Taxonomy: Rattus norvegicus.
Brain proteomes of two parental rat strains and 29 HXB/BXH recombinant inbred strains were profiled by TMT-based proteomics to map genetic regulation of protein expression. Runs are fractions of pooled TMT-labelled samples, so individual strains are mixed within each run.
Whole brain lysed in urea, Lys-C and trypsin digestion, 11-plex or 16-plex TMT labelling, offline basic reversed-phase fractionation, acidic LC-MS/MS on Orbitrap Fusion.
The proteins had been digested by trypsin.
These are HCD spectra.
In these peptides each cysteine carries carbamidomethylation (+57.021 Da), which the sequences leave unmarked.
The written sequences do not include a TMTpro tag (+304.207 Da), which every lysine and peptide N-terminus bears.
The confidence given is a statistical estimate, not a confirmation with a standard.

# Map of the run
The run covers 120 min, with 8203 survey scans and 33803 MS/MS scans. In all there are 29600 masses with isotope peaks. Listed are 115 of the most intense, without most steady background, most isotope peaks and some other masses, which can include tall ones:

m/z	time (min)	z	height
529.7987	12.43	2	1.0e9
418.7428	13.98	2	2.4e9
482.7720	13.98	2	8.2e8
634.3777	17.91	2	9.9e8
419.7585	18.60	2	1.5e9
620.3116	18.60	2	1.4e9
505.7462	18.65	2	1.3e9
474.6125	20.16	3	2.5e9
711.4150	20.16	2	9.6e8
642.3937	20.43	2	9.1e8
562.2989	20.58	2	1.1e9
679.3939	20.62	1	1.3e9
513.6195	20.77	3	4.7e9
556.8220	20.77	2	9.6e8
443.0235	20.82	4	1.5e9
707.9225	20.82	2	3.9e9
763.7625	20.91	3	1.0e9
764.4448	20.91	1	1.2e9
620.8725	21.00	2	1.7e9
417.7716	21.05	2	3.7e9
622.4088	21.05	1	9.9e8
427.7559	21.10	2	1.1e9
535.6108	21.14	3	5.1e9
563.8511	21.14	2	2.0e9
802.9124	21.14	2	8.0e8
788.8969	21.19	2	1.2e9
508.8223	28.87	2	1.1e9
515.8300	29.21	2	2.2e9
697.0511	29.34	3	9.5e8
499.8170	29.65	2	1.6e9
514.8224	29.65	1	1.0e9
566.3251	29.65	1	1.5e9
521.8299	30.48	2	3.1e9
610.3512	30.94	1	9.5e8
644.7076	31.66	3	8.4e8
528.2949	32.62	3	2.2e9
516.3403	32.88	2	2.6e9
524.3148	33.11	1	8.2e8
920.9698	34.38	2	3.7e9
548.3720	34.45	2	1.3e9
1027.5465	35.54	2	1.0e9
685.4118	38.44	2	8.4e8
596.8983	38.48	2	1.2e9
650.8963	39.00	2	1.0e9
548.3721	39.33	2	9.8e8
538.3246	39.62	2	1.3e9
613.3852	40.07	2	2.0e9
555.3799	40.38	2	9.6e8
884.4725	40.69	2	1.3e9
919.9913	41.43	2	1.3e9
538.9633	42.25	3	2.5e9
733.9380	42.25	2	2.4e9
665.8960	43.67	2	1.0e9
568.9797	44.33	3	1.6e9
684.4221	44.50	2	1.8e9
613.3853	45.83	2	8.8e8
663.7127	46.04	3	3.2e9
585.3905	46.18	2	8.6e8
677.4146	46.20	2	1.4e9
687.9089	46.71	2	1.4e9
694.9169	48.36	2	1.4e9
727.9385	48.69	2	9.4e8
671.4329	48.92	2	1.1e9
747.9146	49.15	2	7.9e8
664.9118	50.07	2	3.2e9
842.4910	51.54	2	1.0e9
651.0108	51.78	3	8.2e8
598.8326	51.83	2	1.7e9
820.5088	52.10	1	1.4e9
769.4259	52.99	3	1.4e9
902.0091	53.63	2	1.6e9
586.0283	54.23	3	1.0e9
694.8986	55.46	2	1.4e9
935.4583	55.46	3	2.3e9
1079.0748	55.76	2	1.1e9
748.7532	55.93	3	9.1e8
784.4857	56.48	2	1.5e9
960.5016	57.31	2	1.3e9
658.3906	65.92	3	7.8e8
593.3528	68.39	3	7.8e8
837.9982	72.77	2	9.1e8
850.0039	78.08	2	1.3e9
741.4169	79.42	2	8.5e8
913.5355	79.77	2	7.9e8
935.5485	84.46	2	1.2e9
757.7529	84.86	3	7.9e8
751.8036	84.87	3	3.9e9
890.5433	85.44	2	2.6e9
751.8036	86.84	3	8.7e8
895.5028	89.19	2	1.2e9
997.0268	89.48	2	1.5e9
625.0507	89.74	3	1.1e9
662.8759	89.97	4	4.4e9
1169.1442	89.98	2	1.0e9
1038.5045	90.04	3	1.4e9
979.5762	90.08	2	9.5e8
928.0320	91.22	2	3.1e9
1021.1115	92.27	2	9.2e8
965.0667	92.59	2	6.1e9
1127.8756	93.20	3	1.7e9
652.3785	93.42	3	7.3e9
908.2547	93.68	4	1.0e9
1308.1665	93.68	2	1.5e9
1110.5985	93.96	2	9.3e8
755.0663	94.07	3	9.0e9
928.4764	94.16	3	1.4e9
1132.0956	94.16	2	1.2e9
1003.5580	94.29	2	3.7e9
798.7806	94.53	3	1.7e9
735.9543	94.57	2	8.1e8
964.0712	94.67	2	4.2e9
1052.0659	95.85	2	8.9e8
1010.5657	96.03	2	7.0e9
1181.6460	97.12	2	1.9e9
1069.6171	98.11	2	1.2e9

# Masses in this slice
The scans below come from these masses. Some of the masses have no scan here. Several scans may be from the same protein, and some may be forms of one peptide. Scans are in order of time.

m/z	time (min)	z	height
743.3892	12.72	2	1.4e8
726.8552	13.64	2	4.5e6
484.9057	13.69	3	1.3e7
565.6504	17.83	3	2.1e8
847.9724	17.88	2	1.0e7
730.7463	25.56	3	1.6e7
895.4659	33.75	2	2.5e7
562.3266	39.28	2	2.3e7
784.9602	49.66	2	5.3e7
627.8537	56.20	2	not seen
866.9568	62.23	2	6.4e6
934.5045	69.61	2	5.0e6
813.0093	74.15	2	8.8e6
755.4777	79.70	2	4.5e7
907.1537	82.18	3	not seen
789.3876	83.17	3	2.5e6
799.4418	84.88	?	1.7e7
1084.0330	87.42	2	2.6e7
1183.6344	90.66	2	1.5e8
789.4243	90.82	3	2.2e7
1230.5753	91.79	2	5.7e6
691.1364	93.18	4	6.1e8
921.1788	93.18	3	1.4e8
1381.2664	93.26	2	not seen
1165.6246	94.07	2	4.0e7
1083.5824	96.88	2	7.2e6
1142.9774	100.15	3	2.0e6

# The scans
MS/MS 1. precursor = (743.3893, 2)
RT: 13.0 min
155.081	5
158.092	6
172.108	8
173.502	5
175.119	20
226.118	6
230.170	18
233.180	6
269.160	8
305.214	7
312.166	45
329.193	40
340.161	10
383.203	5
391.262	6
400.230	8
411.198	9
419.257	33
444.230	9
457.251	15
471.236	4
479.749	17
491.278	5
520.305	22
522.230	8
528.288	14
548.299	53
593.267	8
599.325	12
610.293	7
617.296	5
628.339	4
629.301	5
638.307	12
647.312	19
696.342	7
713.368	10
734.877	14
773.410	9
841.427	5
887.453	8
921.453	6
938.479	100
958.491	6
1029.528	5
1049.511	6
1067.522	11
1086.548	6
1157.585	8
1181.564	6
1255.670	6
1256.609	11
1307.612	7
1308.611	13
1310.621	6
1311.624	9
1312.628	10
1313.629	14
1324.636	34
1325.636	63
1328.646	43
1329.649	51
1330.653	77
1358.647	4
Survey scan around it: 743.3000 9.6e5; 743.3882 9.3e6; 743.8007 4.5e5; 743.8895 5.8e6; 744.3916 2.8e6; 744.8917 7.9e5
Peptide: NEPQNAAGAPGR
Chance of being right: 99%
Assigned peaks: 155.081 int PG | 158.092 y1-NH3 | 175.119 y1 | 226.118 int PQ | 305.214 intact tag | 312.166 y3-NH3 | 329.193 y3 | 340.161 int PQN | 383.203 y4-NH3 | 391.262 a1 | 400.230 y4 | 411.198 int PQNA | 419.257 b1 | 457.251 y5 | 520.305 a2 | 528.288 y6 | 548.299 b2 | 599.325 y7 | 696.342 y8-NH3 | 713.368 y8 | 734.877 precursor-NH3^2+ | 773.410 b4 | 841.427 y9 | 887.453 b5 | 921.453 y10-NH3 | 938.479 y10 | 958.491 b6 | 1029.528 b7 | 1049.511 y11-H2O | 1067.522 y11 | 1086.548 b8 | 1157.585 b9

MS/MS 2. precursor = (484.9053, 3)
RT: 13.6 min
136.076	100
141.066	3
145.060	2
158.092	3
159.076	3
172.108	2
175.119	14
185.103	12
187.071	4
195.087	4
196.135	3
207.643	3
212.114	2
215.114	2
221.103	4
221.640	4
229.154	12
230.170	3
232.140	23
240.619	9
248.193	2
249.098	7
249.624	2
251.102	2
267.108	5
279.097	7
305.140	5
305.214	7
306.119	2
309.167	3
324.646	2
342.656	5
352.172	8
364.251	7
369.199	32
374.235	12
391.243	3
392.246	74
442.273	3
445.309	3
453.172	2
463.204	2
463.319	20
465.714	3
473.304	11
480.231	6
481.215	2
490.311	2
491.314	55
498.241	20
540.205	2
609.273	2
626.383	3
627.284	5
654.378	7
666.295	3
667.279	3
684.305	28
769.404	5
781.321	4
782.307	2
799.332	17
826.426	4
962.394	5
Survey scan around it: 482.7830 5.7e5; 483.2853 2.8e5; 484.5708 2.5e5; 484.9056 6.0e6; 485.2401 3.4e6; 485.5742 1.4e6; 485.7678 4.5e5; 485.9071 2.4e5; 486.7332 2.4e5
Peptide: SVYDGEEHGR
Chance of being right: 99%
Assigned peaks: 136.076 Y immonium | 158.092 y1-NH3 | 159.076 int GE-CO | 175.119 y1 | 185.103 y3^2+ | 187.071 int GE | 195.087 int HG | 215.114 y2-NH3 | 232.140 y2 | 240.619 y4-H2O^2+ | 249.098 int EH-H2O | 249.624 y4^2+ | 251.102 int YD-CO | 267.108 int EH | 279.097 int YD | 305.140 y5-H2O^2+ | 305.214 intact tag | 342.656 y6^2+ | 352.172 y3-NH3 | 364.251 a1 | 369.199 y3 | 392.246 b1 | 453.172 int GEEH | 463.319 a2 | 473.304 b2-H2O | 480.231 y4-H2O | 481.215 y4-NH3 | 491.314 b2 | 498.241 y4 | 609.273 y5-H2O | 626.383 a3 | 627.284 y5 | 654.378 b3 | 666.295 y6-H2O | 667.279 y6-NH3 | 684.305 y6 | 769.404 b4 | 781.321 y7-H2O | 782.307 y7-NH3 | 799.332 y7 | 826.426 b5 | 962.394 y8

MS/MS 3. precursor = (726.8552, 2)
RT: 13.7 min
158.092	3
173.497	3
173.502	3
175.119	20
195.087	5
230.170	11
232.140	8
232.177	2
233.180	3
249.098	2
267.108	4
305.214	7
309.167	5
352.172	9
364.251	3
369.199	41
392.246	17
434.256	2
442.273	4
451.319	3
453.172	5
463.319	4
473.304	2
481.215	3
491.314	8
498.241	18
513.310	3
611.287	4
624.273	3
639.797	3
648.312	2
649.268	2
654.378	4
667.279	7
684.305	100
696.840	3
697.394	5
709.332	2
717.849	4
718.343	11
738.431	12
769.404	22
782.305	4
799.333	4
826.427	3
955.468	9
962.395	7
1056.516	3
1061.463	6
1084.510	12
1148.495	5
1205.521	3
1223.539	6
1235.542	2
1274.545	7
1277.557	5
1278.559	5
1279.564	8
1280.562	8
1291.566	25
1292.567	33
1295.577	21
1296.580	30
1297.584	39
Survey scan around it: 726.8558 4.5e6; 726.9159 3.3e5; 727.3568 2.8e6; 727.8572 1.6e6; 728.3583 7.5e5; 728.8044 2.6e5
The same neutral mass as scan 2, in a different charge state and at about the same time. The peaks in common include that scan's b5, y1, y2, y3, y4, y6, y7 and y8.
Peptide: SVYDGEEHGR
Chance of being right: 99%
Assigned peaks: 158.092 y1-NH3 | 175.119 y1 | 195.087 int HG | 232.140 y2 | 249.098 int EH-H2O | 267.108 int EH | 305.214 intact tag | 352.172 y3-NH3 | 364.251 a1 | 369.199 y3 | 392.246 b1 | 453.172 int GEEH | 463.319 a2 | 473.304 b2-H2O | 481.215 y4-NH3 | 491.314 b2 | 498.241 y4 | 611.287 b8^2+ | 639.797 b9^2+ | 654.378 b3 | 667.279 y6-NH3 | 684.305 y6 | 717.849 precursor-H2O^2+ | 718.343 precursor-NH3^2+ | 769.404 b4 | 782.305 y7-NH3 | 799.333 y7 | 826.427 b5 | 955.468 b6 | 962.395 y8 | 1056.516 a7 | 1061.463 y9 | 1084.510 b7

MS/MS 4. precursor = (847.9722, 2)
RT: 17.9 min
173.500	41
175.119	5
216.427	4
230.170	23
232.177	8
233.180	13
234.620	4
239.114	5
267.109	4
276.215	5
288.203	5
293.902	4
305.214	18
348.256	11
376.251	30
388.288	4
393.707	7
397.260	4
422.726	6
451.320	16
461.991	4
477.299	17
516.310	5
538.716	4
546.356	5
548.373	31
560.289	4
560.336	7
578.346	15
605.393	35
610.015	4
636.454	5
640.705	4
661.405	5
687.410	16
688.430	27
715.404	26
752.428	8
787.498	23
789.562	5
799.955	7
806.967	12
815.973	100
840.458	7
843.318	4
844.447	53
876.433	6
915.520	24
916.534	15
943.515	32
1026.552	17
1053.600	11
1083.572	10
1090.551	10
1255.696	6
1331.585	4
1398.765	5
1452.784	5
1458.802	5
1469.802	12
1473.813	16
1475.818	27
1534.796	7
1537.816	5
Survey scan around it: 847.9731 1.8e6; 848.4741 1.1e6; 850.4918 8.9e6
Peptide: ATTHEVM(ox)GPK
Chance of being right: 99%
Assigned peaks: 305.214 intact tag | 348.256 a1 | 376.251 b1 | 422.726 b5^2+ | 451.320 y1 | 477.299 b2 | 548.373 y2 | 560.336 b3-H2O | 578.346 b3 | 605.393 y3 | 687.410 a4 | 688.430 y4-CH4SO | 715.404 b4 | 752.428 y4 | 787.498 y5-CH4SO | 815.973 precursor-CH4SO^2+ | 844.447 b5 | 915.520 a6 | 916.534 y6-CH4SO | 943.515 b6 | 1026.552 b7-CH4SO | 1053.600 y7-CH4SO | 1083.572 b8-CH4SO | 1090.551 b7 | 1255.696 y9-CH4SO

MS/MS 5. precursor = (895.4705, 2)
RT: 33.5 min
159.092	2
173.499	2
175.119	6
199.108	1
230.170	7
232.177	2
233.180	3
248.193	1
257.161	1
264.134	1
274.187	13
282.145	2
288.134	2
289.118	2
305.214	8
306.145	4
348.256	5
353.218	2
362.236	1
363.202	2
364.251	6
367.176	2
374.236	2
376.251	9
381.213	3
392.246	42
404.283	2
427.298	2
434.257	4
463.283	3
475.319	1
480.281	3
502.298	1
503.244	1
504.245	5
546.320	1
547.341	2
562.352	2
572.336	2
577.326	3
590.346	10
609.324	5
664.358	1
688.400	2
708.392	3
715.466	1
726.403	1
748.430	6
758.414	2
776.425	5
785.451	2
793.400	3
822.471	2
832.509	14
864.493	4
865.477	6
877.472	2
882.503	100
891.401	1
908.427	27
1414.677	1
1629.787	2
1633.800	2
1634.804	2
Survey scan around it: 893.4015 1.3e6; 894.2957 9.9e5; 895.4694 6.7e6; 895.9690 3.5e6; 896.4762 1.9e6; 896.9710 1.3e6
Peptide: ASNSEDPPSVVEVR
Chance of being right: 90%
Assigned peaks: 175.119 y1 | 257.161 y2-NH3 | 264.134 int PPS-H2O | 274.187 y2 | 282.145 int PPS | 305.214 intact tag | 348.256 a1 | 376.251 b1 | 381.213 int PPSV | 463.283 b2 | 480.281 int PPSVV | 502.298 y4 | 577.326 b3 | 609.324 int PPSVVE | 664.358 b4 | 688.400 y6 | 785.451 y7 | 793.400 b5 | 864.493 y8-H2O | 865.477 y8-NH3 | 882.503 y8 | 891.401 b6-NH3 | 908.427 b6 | 1414.677 y13

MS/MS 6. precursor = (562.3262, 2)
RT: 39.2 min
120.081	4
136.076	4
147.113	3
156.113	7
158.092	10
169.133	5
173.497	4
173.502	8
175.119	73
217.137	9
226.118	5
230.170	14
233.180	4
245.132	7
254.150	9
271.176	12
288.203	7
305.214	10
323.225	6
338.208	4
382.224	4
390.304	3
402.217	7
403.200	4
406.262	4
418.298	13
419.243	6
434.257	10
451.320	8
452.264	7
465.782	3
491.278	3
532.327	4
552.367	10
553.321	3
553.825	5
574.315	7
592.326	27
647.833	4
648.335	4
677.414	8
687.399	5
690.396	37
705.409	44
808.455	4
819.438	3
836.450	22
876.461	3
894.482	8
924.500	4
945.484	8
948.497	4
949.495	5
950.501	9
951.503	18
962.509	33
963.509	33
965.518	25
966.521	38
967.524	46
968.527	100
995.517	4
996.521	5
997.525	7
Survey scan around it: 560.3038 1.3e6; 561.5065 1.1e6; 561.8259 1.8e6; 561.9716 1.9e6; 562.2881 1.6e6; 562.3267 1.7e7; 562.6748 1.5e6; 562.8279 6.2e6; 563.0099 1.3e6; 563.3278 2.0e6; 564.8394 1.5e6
Peptide: EGTLMIR
Chance of being right: 99%
Assigned peaks: 158.092 y1-NH3 | 175.119 y1 | 271.176 y2-NH3 | 288.203 y2 | 305.214 intact tag | 402.217 y3-NH3 | 403.200 int GTLM | 406.262 a1 | 419.243 y3 | 434.257 b1 | 491.278 b2 | 532.327 y4 | 553.321 precursor-H2O^2+ | 574.315 b3-H2O | 592.326 b3 | 677.414 a4 | 687.399 b4-H2O | 690.396 y6 | 705.409 b4 | 808.455 a5 | 836.450 b5

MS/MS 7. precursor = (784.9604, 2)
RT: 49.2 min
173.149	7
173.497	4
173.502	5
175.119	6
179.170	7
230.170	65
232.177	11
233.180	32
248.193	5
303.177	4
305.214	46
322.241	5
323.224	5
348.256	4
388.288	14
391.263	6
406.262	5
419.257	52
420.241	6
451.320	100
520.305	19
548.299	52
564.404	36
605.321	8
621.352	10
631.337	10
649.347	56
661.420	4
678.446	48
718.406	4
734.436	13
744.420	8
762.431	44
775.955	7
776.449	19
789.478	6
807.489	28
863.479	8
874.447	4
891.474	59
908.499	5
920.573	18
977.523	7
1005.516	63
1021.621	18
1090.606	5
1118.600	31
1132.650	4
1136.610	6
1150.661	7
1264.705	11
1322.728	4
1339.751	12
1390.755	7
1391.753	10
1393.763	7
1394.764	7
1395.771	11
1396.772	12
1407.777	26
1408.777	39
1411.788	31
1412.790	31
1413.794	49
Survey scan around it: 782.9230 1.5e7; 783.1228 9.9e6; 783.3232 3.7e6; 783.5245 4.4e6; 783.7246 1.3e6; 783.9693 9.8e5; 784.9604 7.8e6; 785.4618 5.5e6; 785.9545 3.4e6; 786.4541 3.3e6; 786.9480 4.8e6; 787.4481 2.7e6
Peptide: NETLENLK
Chance of being right: 99%
Assigned peaks: 305.214 intact tag | 391.263 a1 | 419.257 b1 | 451.320 y1 | 520.305 a2 | 548.299 b2 | 564.404 y2 | 621.352 a3 | 631.337 b3-H2O | 649.347 b3 | 661.420 y3-NH3 | 678.446 y3 | 734.436 a4 | 744.420 b4-H2O | 762.431 b4 | 775.955 precursor-H2O^2+ | 776.449 precursor-NH3^2+ | 789.478 y4-H2O | 807.489 y4 | 863.479 a5 | 874.447 b5-NH3 | 891.474 b5 | 920.573 y5 | 977.523 a6 | 1005.516 b6 | 1021.621 y6 | 1090.606 a7 | 1118.600 b7 | 1132.650 y7-H2O | 1150.661 y7

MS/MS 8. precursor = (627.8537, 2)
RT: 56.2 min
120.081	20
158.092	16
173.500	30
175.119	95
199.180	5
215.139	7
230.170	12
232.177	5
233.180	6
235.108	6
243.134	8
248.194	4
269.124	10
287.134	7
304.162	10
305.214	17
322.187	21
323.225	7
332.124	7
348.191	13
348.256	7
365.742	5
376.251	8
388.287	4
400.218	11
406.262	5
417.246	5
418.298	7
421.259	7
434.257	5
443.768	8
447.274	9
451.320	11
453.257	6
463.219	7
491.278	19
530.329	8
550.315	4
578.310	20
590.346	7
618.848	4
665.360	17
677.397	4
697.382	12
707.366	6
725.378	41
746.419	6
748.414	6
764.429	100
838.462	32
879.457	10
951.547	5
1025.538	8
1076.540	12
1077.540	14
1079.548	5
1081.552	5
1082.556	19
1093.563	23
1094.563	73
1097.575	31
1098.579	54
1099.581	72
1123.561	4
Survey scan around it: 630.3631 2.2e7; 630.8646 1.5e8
Peptide: ADSFLLER
Chance of being right: 99%
Assigned peaks: 120.081 F immonium | 158.092 y1-NH3 | 175.119 y1 | 215.139 int LE-CO | 235.108 int SF | 243.134 int LE | 287.134 y2-NH3 | 304.162 y2 | 305.214 intact tag | 348.191 int SFL | 348.256 a1 | 376.251 b1 | 400.218 y3-NH3 | 417.246 y3 | 463.219 int DSFL | 491.278 b2 | 530.329 y4 | 550.315 a3 | 578.310 b3 | 618.848 precursor-H2O^2+ | 677.397 y5 | 697.382 a4 | 707.366 b4-H2O | 725.378 b4 | 746.419 y6-H2O | 764.429 y6 | 838.462 b5 | 879.457 y7 | 951.547 b6

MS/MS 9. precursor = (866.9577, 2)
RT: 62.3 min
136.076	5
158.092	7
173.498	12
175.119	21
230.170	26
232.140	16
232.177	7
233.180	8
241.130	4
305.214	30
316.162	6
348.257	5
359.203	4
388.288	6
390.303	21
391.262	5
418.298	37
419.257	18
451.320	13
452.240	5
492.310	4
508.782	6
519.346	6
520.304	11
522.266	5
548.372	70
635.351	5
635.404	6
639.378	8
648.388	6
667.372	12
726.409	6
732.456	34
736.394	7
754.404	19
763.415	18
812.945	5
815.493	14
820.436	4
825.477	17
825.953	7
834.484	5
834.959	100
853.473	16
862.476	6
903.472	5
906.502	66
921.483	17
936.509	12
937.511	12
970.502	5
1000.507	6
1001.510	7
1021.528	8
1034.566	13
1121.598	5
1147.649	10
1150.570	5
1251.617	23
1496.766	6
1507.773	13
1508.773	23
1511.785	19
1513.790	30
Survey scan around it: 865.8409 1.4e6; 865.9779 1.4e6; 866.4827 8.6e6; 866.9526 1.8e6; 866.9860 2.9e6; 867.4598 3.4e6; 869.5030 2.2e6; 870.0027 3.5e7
Peptide: ITEDGTLLYTM(ox)R
Chance of being right: 99%
Assigned peaks: 136.076 Y immonium | 158.092 y1-NH3 | 175.119 y1 | 305.214 intact tag | 359.203 y3-CH4SO | 390.303 a1 | 418.298 b1 | 519.346 b2 | 522.266 y4-CH4SO | 635.351 y5-CH4SO | 648.388 b3 | 763.415 b4 | 820.436 b5 | 834.959 precursor-CH4SO^2+ | 903.472 b6-H2O | 906.502 y8-CH4SO | 921.483 b6 | 970.502 y8 | 1021.528 y9-CH4SO | 1034.566 b7 | 1147.649 b8 | 1150.570 y10-CH4SO | 1251.617 y11-CH4SO

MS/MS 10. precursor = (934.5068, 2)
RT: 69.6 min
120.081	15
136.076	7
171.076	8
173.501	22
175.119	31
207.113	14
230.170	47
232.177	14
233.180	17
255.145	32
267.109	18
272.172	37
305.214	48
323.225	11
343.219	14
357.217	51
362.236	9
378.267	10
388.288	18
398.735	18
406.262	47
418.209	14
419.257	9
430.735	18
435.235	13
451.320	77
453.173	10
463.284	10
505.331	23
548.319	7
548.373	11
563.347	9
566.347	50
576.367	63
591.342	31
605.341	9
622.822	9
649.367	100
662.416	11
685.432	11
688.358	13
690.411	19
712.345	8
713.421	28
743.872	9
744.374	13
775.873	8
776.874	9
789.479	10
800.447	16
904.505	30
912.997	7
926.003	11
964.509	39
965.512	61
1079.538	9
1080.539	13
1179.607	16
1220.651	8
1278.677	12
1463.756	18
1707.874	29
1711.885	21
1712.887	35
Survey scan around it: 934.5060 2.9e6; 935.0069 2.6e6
Peptide: TGQVVDISDTIYPR
Chance of being right: 99%
Assigned peaks: 136.076 Y immonium | 175.119 y1 | 255.145 y2-NH3 | 272.172 y2 | 305.214 intact tag | 378.267 a1 | 406.262 b1 | 418.209 y3-NH3 | 435.235 y3 | 463.284 b2 | 548.319 y4 | 563.347 a3 | 591.342 b3 | 649.367 y5 | 662.416 a4 | 690.411 b4 | 789.479 b5 | 904.505 b6 | 926.003 precursor-NH3^2+ | 964.509 y8 | 1079.538 y9

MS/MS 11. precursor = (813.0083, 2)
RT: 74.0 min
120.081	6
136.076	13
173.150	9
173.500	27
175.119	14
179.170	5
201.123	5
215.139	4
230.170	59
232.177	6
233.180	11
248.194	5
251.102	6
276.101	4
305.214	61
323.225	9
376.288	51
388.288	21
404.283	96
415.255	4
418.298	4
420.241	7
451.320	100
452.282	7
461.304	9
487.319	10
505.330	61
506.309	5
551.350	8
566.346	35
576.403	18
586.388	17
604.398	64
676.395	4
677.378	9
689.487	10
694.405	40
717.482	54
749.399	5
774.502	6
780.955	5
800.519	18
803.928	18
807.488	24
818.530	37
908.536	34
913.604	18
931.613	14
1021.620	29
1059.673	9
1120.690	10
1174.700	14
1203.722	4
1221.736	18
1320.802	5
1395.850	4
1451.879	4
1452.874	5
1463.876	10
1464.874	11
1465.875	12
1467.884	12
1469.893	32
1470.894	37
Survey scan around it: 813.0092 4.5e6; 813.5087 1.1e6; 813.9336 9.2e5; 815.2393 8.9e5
Peptide: VTVLTLQDK
Chance of being right: 99%
Assigned peaks: 201.123 int TV | 215.139 int LT | 305.214 intact tag | 376.288 a1 | 404.283 b1 | 415.255 int TVLT | 451.320 y1 | 487.319 b2-H2O | 505.330 b2 | 566.346 y2 | 576.403 a3 | 586.388 b3-H2O | 604.398 b3 | 676.395 y3-H2O | 677.378 y3-NH3 | 689.487 a4 | 694.405 y3 | 717.482 b4 | 800.519 b5-H2O | 807.488 y4 | 818.530 b5 | 908.536 y5 | 913.604 b6-H2O | 931.613 b6 | 1021.620 y6 | 1059.673 b7 | 1120.690 y7 | 1174.700 b8 | 1203.722 y8-H2O | 1221.736 y8

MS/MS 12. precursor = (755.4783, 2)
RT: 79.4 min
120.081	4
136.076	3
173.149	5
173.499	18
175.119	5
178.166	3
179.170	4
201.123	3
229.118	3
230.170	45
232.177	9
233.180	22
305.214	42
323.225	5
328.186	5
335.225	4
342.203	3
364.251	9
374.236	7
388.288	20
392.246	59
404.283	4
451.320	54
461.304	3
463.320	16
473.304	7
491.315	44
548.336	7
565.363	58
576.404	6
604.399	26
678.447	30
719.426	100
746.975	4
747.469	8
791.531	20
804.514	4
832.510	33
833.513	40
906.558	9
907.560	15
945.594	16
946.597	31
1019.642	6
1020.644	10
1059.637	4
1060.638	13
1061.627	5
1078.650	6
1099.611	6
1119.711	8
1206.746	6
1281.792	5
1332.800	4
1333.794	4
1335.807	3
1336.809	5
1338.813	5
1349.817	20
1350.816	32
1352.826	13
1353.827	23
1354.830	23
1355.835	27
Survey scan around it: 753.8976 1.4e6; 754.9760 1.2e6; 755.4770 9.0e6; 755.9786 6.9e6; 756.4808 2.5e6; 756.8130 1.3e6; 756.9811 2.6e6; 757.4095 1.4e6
Peptide: SVIDIINK
Chance of being right: 99%
Assigned peaks: 201.123 int ID-CO | 229.118 int ID | 305.214 intact tag | 328.186 int VID | 342.203 int IDI | 364.251 a1 | 392.246 b1 | 451.320 y1 | 463.320 a2 | 473.304 b2-H2O | 491.315 b2 | 548.336 y2-NH3 | 565.363 y2 | 576.404 a3 | 604.399 b3 | 678.447 y3 | 719.426 b4 | 791.531 y4 | 804.514 a5 | 832.510 b5 | 906.558 y5 | 945.594 b6 | 1019.642 y6 | 1059.637 b7

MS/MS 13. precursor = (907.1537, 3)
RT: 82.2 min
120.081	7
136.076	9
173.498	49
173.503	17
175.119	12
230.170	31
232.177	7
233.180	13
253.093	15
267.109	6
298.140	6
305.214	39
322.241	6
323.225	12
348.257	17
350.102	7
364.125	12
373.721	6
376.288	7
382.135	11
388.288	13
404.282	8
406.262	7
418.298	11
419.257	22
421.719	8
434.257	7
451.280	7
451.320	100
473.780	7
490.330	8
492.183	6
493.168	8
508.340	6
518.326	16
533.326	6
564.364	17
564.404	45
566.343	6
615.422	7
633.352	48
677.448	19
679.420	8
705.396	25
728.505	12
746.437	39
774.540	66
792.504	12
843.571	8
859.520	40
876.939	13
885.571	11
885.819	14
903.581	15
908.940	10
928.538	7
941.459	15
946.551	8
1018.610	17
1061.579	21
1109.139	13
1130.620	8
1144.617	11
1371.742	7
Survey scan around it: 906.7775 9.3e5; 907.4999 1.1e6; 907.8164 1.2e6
Peptide: NVDLLSDM(ox)VQEHDEPILK
Chance of being right: 99%
Assigned peaks: 253.093 int HD | 267.109 int EH | 305.214 intact tag | 350.102 int SDM(ox) | 364.125 int EHD-H2O | 382.135 int EHD | 419.257 b1 | 451.320 y1 | 490.330 a2 | 518.326 b2 | 564.404 y2 | 633.352 b3 | 746.437 b4 | 774.540 y4 | 859.520 b5 | 885.571 y5-H2O | 885.819 precursor-CH4SO^3+ | 903.581 y5 | 908.940 b13^2+ | 928.538 b6-H2O | 946.551 b6 | 1018.610 y6 | 1061.579 b7 | 1144.617 b8-CH4SO | 1371.742 b10-CH4SO

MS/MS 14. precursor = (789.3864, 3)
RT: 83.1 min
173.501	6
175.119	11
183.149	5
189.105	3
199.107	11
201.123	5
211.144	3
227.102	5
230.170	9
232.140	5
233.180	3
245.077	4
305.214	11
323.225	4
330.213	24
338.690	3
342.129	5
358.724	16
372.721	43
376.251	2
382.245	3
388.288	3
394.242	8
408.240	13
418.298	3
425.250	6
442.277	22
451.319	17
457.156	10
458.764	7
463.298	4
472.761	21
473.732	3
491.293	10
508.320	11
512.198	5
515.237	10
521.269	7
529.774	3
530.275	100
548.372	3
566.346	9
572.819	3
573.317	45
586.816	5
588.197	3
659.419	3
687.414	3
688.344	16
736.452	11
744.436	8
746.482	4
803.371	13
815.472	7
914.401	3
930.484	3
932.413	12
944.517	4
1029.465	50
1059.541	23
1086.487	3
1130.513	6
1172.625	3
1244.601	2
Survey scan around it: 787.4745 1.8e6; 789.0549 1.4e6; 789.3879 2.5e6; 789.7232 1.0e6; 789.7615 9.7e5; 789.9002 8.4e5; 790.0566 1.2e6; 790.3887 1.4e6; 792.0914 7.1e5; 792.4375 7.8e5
Peptide: WM(ox)LGAEDLTPEDDMPIGR
Chance of being right: 90%
Assigned peaks: 175.119 y1 | 232.140 y2 | 305.214 intact tag | 342.129 int PED | 425.250 y4-NH3 | 442.277 y4 | 457.156 int PEDD | 463.298 a1 | 491.293 b1 | 515.237 y9^2+ | 573.317 y5 | 588.197 int PEDDM | 687.414 b3-CH4SO | 688.344 y6 | 744.436 b4-CH4SO | 803.371 y7 | 815.472 b5-CH4SO | 914.401 y8-H2O | 932.413 y8 | 944.517 b6-CH4SO | 1029.465 y9 | 1059.541 b7-CH4SO | 1130.513 y10 | 1172.625 b8-CH4SO

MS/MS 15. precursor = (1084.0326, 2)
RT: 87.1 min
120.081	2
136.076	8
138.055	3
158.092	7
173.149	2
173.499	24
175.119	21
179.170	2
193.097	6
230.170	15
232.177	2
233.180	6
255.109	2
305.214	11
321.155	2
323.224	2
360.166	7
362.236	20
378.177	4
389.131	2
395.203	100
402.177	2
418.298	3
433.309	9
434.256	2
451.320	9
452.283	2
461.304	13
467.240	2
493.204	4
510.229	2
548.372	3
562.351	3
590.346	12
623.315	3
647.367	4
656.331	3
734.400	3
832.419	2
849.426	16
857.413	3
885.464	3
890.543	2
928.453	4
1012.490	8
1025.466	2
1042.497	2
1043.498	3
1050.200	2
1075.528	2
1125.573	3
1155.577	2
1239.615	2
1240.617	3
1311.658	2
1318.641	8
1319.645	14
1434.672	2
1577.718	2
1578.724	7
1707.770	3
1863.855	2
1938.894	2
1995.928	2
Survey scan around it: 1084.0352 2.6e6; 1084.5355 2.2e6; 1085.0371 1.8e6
Peptide: GVEGSDYINASFLDGYR
Chance of being right: 60%
Alternatives: GVEGSDYINASFIDGYR 40%
I/L variants: identical fragment masses.
Assigned peaks for the first candidate: 120.081 F immonium | 136.076 Y immonium | 158.092 y1-NH3 | 175.119 y1 | 305.214 intact tag | 321.155 y2-NH3 | 362.236 b1 | 378.177 y3-NH3 | 389.131 int EGSD | 395.203 y3 | 433.309 a2 | 461.304 b2 | 493.204 y4-NH3 | 510.229 y4 | 562.351 a3 | 590.346 b3 | 623.315 y5 | 647.367 b4 | 734.400 b5 | 849.426 b6 | 857.413 y7 | 928.453 y8 | 1012.490 b7 | 1025.466 y9-NH3 | 1042.497 y9 | 1075.528 precursor-NH3^2+ | 1125.573 b8 | 1155.577 y10 | 1239.615 b9 | 1318.641 y11 | 1577.718 y14

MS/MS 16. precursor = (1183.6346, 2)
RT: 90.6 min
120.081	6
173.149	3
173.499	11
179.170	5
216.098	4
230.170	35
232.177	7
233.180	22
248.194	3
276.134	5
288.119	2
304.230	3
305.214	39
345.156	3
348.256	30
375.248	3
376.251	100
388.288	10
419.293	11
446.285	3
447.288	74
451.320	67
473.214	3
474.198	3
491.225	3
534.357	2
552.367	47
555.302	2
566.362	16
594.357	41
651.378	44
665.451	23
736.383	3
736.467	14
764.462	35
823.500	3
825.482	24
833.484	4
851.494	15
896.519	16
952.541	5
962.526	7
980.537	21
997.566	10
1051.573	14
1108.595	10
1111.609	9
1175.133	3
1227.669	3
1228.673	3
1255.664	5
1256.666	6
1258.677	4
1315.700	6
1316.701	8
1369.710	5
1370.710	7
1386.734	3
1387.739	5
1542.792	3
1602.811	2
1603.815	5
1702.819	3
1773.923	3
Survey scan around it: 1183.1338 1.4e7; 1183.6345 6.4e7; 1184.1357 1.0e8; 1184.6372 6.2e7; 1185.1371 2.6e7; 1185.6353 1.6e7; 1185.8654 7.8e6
Peptide: AAFGLSEAGFNTACLTK
Chance of being right: 99%
Assigned peaks: 120.081 F immonium | 216.098 int NT | 276.134 int AFG | 288.119 int SEA | 305.214 intact tag | 345.156 int ACL | 348.256 a1 | 376.251 b1 | 419.293 a2 | 447.288 b2 | 451.320 y1 | 534.357 y2-H2O | 552.367 y2 | 566.362 a3 | 594.357 b3 | 651.378 b4 | 665.451 y3 | 736.467 a5 | 764.462 b5 | 823.500 a6 | 825.482 y4 | 833.484 b6-H2O | 851.494 b6 | 896.519 y5 | 952.541 a7 | 962.526 b7-H2O | 980.537 b7 | 997.566 y6 | 1051.573 b8 | 1108.595 b9 | 1111.609 y7 | 1175.133 precursor-NH3^2+ | 1227.669 a10 | 1228.673 a10 iso1 | 1255.664 b10 | 1256.666 b10 iso1 | 1258.677 y8 | 1315.700 y9 | 1316.701 y9 iso1 | 1369.710 b11 | 1370.710 b11 iso1 | 1386.734 y10 | 1602.811 y12

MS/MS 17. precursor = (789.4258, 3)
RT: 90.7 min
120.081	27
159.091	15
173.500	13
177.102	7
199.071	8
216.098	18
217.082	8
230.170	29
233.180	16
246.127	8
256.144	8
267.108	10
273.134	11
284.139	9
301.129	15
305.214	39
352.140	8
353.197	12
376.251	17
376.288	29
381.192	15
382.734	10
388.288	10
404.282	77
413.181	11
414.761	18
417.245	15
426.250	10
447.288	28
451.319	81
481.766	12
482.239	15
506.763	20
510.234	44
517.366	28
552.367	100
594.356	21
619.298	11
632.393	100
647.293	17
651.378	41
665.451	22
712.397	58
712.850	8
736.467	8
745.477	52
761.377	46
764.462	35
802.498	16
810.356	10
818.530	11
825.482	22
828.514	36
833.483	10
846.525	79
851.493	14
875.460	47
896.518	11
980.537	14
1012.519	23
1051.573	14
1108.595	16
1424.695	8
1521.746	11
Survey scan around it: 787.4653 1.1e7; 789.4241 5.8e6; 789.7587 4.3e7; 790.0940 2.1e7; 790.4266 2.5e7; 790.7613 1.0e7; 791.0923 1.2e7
The same neutral mass as scan 16, in a different charge state and at about the same time. Recurring here: scan 16's b7, b8, b9, y1, y2, y3, y4 and y5.
Peptide: AAFGLSEAGFNTACLTK
Chance of being right: 99%
Assigned peaks: 120.081 F immonium | 305.214 intact tag | 376.251 b1 | 447.288 b2 | 451.319 y1 | 552.367 y2 | 594.356 b3 | 651.378 b4 | 665.451 y3 | 736.467 a5 | 764.462 b5 | 825.482 y4 | 833.483 b6-H2O | 851.493 b6 | 896.518 y5 | 980.537 b7 | 1051.573 b8 | 1108.595 b9
Probably co-isolated: VIDLTPPWEHYCTK [z=3] - 517.366 b2 | 632.393 b3 | 712.397 y3 | 745.477 b4 | 846.525 b5 | 875.460 y4 | 1012.519 y5 | 1424.695 y8 | 1521.746 y9

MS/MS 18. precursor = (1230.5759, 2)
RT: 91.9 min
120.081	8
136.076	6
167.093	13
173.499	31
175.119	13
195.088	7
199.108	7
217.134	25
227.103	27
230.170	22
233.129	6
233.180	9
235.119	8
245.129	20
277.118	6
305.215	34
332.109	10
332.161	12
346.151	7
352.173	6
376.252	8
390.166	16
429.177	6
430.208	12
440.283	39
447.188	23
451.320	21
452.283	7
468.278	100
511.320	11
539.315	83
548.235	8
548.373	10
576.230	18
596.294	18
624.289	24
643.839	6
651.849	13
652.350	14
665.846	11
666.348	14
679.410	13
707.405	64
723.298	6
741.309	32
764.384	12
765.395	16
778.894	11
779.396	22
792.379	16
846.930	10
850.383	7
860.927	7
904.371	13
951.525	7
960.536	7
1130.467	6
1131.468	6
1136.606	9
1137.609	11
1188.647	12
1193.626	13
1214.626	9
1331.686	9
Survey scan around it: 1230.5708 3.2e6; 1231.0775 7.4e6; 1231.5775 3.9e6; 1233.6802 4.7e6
Peptide: YAPAPFGQGHPEYPFSDEF
Chance of being right: 99%
Assigned peaks: 120.081 F immonium | 136.076 Y immonium | 167.093 int GH-CO | 195.088 int GH | 199.108 int PE-CO | 217.134 int PF-CO | 227.103 int PE | 235.119 int HP | 245.129 int PF | 277.118 y2-H2O | 305.215 intact tag | 332.109 int SDE | 332.161 int PFS | 390.166 int PEY | 430.208 int PFGQ | 440.283 a1 | 447.188 int PFSD | 468.278 b1 | 511.320 a2 | 539.315 b2 | 576.230 int PFSDE | 624.289 int PFGQGH | 665.846 b10^2+ | 666.348 b10^2+ iso1 | 679.410 a4 | 707.405 b4 | 723.298 y6-H2O | 741.309 y6 | 778.894 b12^2+ | 904.371 y7 | 951.525 b6 | 1130.467 y9 | 1131.468 y9 iso1 | 1136.606 b8 | 1137.609 b8 iso1 | 1193.626 b9

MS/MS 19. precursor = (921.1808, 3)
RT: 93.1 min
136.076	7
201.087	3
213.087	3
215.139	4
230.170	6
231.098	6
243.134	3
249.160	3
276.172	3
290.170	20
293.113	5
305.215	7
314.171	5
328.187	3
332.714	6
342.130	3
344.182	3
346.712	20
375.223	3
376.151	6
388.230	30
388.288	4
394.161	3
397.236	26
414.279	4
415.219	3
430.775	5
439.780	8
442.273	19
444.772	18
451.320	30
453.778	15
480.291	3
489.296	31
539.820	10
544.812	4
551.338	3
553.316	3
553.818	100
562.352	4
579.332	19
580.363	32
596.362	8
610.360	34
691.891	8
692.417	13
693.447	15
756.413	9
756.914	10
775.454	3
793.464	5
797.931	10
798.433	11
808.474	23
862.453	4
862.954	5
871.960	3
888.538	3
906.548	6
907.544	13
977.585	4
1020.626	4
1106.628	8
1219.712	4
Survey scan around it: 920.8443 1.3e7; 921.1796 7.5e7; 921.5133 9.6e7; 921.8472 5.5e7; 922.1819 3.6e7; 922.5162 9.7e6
Peptide: HHITIAEIYETELVDIEK
Chance of being right: 99%
Assigned peaks: 136.076 Y immonium | 201.087 int AE | 213.087 int ET-H2O | 215.139 int IT | 231.098 int ET | 243.134 int EI | 290.170 b2^2+ | 293.113 int YE | 305.215 intact tag | 314.171 int IAE | 328.187 int LVD | 344.182 int TEL | 346.712 b3^2+ | 376.151 int YET-H2O | 388.230 b4-H2O^2+ | 394.161 int YET | 397.236 b4^2+ | 414.279 a1 | 415.219 int TIAE | 442.273 b1 | 444.772 b5-H2O^2+ | 451.320 y1 | 453.778 b5^2+ | 480.291 b6-H2O^2+ | 489.296 b6^2+ | 544.812 b7-H2O^2+ | 551.338 a2 | 553.818 b7^2+ | 562.352 y2-H2O | 579.332 b2 | 580.363 y2 | 610.360 b8^2+ | 691.891 b9^2+ | 692.417 b3 | 693.447 y3 | 756.413 b10^2+ | 756.914 b10^2+ iso1 | 775.454 b4-H2O | 793.464 b4 | 797.931 b11-H2O^2+ | 798.433 b11-H2O^2+ iso1 | 808.474 y4 | 862.453 b12-H2O^2+ | 862.954 b12-H2O^2+ iso1 | 888.538 b5-H2O | 906.548 b5 | 907.544 y5 | 977.585 b6 | 1020.626 y6 | 1106.628 b7 | 1219.712 b8

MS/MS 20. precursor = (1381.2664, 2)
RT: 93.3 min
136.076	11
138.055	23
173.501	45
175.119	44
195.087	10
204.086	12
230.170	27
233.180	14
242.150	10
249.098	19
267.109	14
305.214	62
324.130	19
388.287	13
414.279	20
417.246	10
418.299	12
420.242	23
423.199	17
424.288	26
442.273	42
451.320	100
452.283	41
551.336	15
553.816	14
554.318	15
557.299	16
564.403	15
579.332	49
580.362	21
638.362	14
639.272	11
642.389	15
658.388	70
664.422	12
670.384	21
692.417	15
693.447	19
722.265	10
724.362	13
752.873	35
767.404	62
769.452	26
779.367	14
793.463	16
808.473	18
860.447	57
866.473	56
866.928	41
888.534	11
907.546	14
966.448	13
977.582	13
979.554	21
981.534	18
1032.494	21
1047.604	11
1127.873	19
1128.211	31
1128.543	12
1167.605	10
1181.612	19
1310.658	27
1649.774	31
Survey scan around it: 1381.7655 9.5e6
The same neutral mass as scan 19, at another charge and at about the same time. The peaks in common include that scan's b3, b4, b6, y1, y2, y3, y4 and y5.
Peptide: HHITIAEIYETELVDIEK
Chance of being right: 99%
Assigned peaks: 136.076 Y immonium | 305.214 intact tag | 414.279 a1 | 442.273 b1 | 451.320 y1 | 551.336 a2 | 579.332 b2 | 580.362 y2 | 664.422 a3 | 692.417 b3 | 693.447 y3 | 793.463 b4 | 808.473 y4 | 888.534 b5-H2O | 907.546 y5 | 977.582 b6

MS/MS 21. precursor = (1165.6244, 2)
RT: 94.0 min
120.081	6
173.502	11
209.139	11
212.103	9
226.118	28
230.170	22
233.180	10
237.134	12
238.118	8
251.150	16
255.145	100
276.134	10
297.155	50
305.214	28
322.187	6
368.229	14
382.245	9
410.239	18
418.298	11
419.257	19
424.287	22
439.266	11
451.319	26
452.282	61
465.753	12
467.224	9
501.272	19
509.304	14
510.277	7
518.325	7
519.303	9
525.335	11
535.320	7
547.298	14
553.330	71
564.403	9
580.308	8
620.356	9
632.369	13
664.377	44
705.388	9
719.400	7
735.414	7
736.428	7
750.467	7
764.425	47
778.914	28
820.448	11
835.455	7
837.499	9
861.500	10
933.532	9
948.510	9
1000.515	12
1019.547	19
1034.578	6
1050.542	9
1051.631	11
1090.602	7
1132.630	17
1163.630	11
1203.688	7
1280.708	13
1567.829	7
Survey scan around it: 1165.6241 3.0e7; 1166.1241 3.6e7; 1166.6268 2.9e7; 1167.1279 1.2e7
Peptide: FTPNPSAIFQTSAPQALHV
Chance of being right: 99%
Assigned peaks: 120.081 F immonium | 212.103 int PN | 226.118 int PQ | 237.134 y2-H2O | 251.150 int LH | 255.145 y2 | 276.134 int FQ | 297.155 int APQ | 305.214 intact tag | 322.187 int ALH | 368.229 y3 | 410.239 int PQAL | 424.287 a1 | 439.266 y4 | 452.282 b1 | 467.224 int PNPSA | 525.335 a2 | 535.320 b2-H2O | 547.298 int PQALH | 553.330 b2 | 580.308 int PNPSAI | 632.369 b3-H2O | 664.377 y6 | 735.414 y7 | 736.428 a4 | 764.425 b4 | 948.510 b6 | 1019.547 b7 | 1132.630 b8

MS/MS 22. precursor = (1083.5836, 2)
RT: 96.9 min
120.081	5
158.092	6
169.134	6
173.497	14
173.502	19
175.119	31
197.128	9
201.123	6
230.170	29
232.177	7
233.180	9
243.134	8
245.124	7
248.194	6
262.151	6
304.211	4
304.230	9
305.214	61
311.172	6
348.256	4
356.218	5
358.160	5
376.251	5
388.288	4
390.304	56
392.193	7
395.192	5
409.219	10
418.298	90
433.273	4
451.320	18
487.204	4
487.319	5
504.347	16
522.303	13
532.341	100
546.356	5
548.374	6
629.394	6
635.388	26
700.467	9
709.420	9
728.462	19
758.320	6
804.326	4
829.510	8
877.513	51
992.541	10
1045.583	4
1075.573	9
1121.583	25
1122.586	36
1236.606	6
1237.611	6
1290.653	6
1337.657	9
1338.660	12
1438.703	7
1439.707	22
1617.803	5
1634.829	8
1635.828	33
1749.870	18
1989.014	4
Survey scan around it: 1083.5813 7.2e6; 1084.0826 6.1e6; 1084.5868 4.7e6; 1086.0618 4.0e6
Peptide: LNPVTTDEDLEIIFSR
Chance of being right: 99%
Assigned peaks: 120.081 F immonium | 158.092 y1-NH3 | 169.134 int PV-CO | 175.119 y1 | 197.128 int PV | 201.123 int VT | 243.134 int LE | 245.124 y2-NH3 | 262.151 y2 | 305.214 intact tag | 311.172 int NPV | 356.218 int LEI | 358.160 int EDL | 390.304 a1 | 392.193 y3-NH3 | 409.219 y3 | 418.298 b1 | 487.204 int EDLE | 504.347 a2 | 522.303 y4 | 532.341 b2 | 629.394 b3 | 635.388 y5 | 700.467 a4 | 728.462 b4 | 829.510 b5 | 877.513 y7 | 992.541 y8 | 1045.583 b7 | 1121.583 y9 | 1236.606 y10 | 1237.611 y10 iso1 | 1337.657 y11 | 1338.660 y11 iso1 | 1438.703 y12 | 1617.803 y14-NH3 | 1634.829 y14

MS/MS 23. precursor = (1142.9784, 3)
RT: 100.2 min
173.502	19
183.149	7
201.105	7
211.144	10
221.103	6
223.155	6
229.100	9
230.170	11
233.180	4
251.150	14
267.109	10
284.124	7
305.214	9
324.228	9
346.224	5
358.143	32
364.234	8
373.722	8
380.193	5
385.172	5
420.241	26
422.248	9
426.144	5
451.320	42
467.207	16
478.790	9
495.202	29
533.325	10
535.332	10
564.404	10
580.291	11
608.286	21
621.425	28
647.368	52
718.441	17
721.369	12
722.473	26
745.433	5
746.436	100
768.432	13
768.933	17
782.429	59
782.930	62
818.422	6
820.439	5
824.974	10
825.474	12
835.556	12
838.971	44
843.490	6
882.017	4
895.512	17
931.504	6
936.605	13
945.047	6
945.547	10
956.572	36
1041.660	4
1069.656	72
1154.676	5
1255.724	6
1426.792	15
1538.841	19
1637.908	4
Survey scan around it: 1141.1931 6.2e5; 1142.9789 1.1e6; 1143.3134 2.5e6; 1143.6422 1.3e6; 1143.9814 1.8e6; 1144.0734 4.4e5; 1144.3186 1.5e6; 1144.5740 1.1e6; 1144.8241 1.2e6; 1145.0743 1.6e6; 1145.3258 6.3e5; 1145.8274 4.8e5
Peptide: DINVPLLPMEHLIVPADTSMTLTGLK
Chance of being right: 99%
Assigned peaks: 183.149 int PL-CO | 201.105 int PM-CO | 211.144 int PL | 223.155 int HL-CO | 229.100 int PM | 251.150 int HL | 267.109 int EH | 284.124 int PAD | 305.214 intact tag | 324.228 int PLL | 358.143 int PME | 364.234 int HLI | 380.193 int EHL | 385.172 int PADT | 420.241 b1 | 451.320 y1 | 495.202 int PMEH | 533.325 b2 | 564.404 y2 | 608.286 int PMEHL | 621.425 y3 | 647.368 b3 | 718.441 a4 | 721.369 int PMEHLI | 722.473 y4 | 746.436 b4 | 782.429 b11^2+ | 782.930 b11^2+ iso1 | 825.474 b5-H2O | 835.556 y5 | 838.971 b12^2+ | 843.490 b5 | 895.512 b13^2+ | 936.605 y6 | 945.047 b14^2+ | 945.547 b14^2+ iso1 | 956.572 b6 | 1041.660 a7 | 1069.656 b7 | 1154.676 y8 | 1255.724 y9 | 1426.792 b10 | 1538.841 y12 | 1637.908 y13

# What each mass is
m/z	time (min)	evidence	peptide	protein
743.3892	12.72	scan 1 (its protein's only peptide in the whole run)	NEPQNAAGAPGR	Rab5c (rests on one peptide)
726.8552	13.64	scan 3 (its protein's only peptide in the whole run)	SVYDGEEHGR	Exoc6b (rests on one peptide)
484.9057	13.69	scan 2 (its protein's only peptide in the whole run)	SVYDGEEHGR	Exoc6b (rests on one peptide)
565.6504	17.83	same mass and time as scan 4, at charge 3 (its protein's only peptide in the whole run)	ATTHEVM(ox)GPK	Snap91 (rests on one peptide)
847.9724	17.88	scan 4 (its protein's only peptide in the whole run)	ATTHEVM(ox)GPK	Snap91 (rests on one peptide)
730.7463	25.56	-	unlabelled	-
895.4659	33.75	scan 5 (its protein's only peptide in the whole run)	ASNSEDPPSVVEVR	Dpp7 (rests on one peptide)
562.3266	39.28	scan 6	EGTLMIR	Tnik
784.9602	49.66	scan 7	NETLENLK	Plcl2
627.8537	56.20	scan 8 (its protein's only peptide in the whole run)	ADSFLLER	C5 (rests on one peptide)
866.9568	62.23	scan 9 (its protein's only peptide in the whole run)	ITEDGTLLYTM(ox)R	Gabra1 (rests on one peptide)
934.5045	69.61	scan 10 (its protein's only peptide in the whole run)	TGQVVDISDTIYPR	Xiap (rests on one peptide)
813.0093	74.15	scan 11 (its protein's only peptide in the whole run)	VTVLTLQDK	Uba2 (rests on one peptide)
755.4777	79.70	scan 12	SVIDIINK	Plcl2
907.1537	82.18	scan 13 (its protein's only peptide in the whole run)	NVDLLSDM(ox)VQEHDEPILK	Nucleosome assembly protein 1-like 1 (Q6P769) (rests on one peptide)
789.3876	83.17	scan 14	WM(ox)LGAEDLTPEDDMPIGR	Ptprd
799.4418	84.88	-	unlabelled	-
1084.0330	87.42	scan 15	GVEGSDYINASFLDGYR (I or L uncertain)	Ptprd (or a close relative)
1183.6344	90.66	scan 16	AAFGLSEAGFNTACLTK	Sdha
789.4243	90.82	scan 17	AAFGLSEAGFNTACLTK	Sdha
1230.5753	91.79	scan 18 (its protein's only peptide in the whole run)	YAPAPFGQGHPEYPFSDEF	Akr1c19 (rests on one peptide)
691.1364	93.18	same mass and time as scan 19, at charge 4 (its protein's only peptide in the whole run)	HHITIAEIYETELVDIEK	Napb (rests on one peptide)
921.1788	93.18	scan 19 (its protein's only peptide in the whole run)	HHITIAEIYETELVDIEK	Napb (rests on one peptide)
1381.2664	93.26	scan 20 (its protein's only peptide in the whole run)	HHITIAEIYETELVDIEK	Napb (rests on one peptide)
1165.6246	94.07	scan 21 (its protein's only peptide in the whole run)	FTPNPSAIFQTSAPQALHV	Map6d1 (rests on one peptide)
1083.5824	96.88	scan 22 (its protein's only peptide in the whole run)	LNPVTTDEDLEIIFSR	Ppil4 (rests on one peptide)
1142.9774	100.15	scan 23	DINVPLLPMEHLIVPADTSMTLTGLK	Ptprd

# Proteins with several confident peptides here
- Scans 7 and 12: 2 peptides of Phosphoinositide phospholipase C (Plcl2, F1M324). These scans cover residues 499-506 and 1080-1087 of its 1128 residues.
- Scans 14, 15 and 23: 3 peptides of protein-tyrosine-phosphatase (Ptprd, A0ABK0LD14). These scans cover residues 272-289, 963-988 and 1710-1726 of its 1929 residues. 1 of the peptides could also come from a close relative.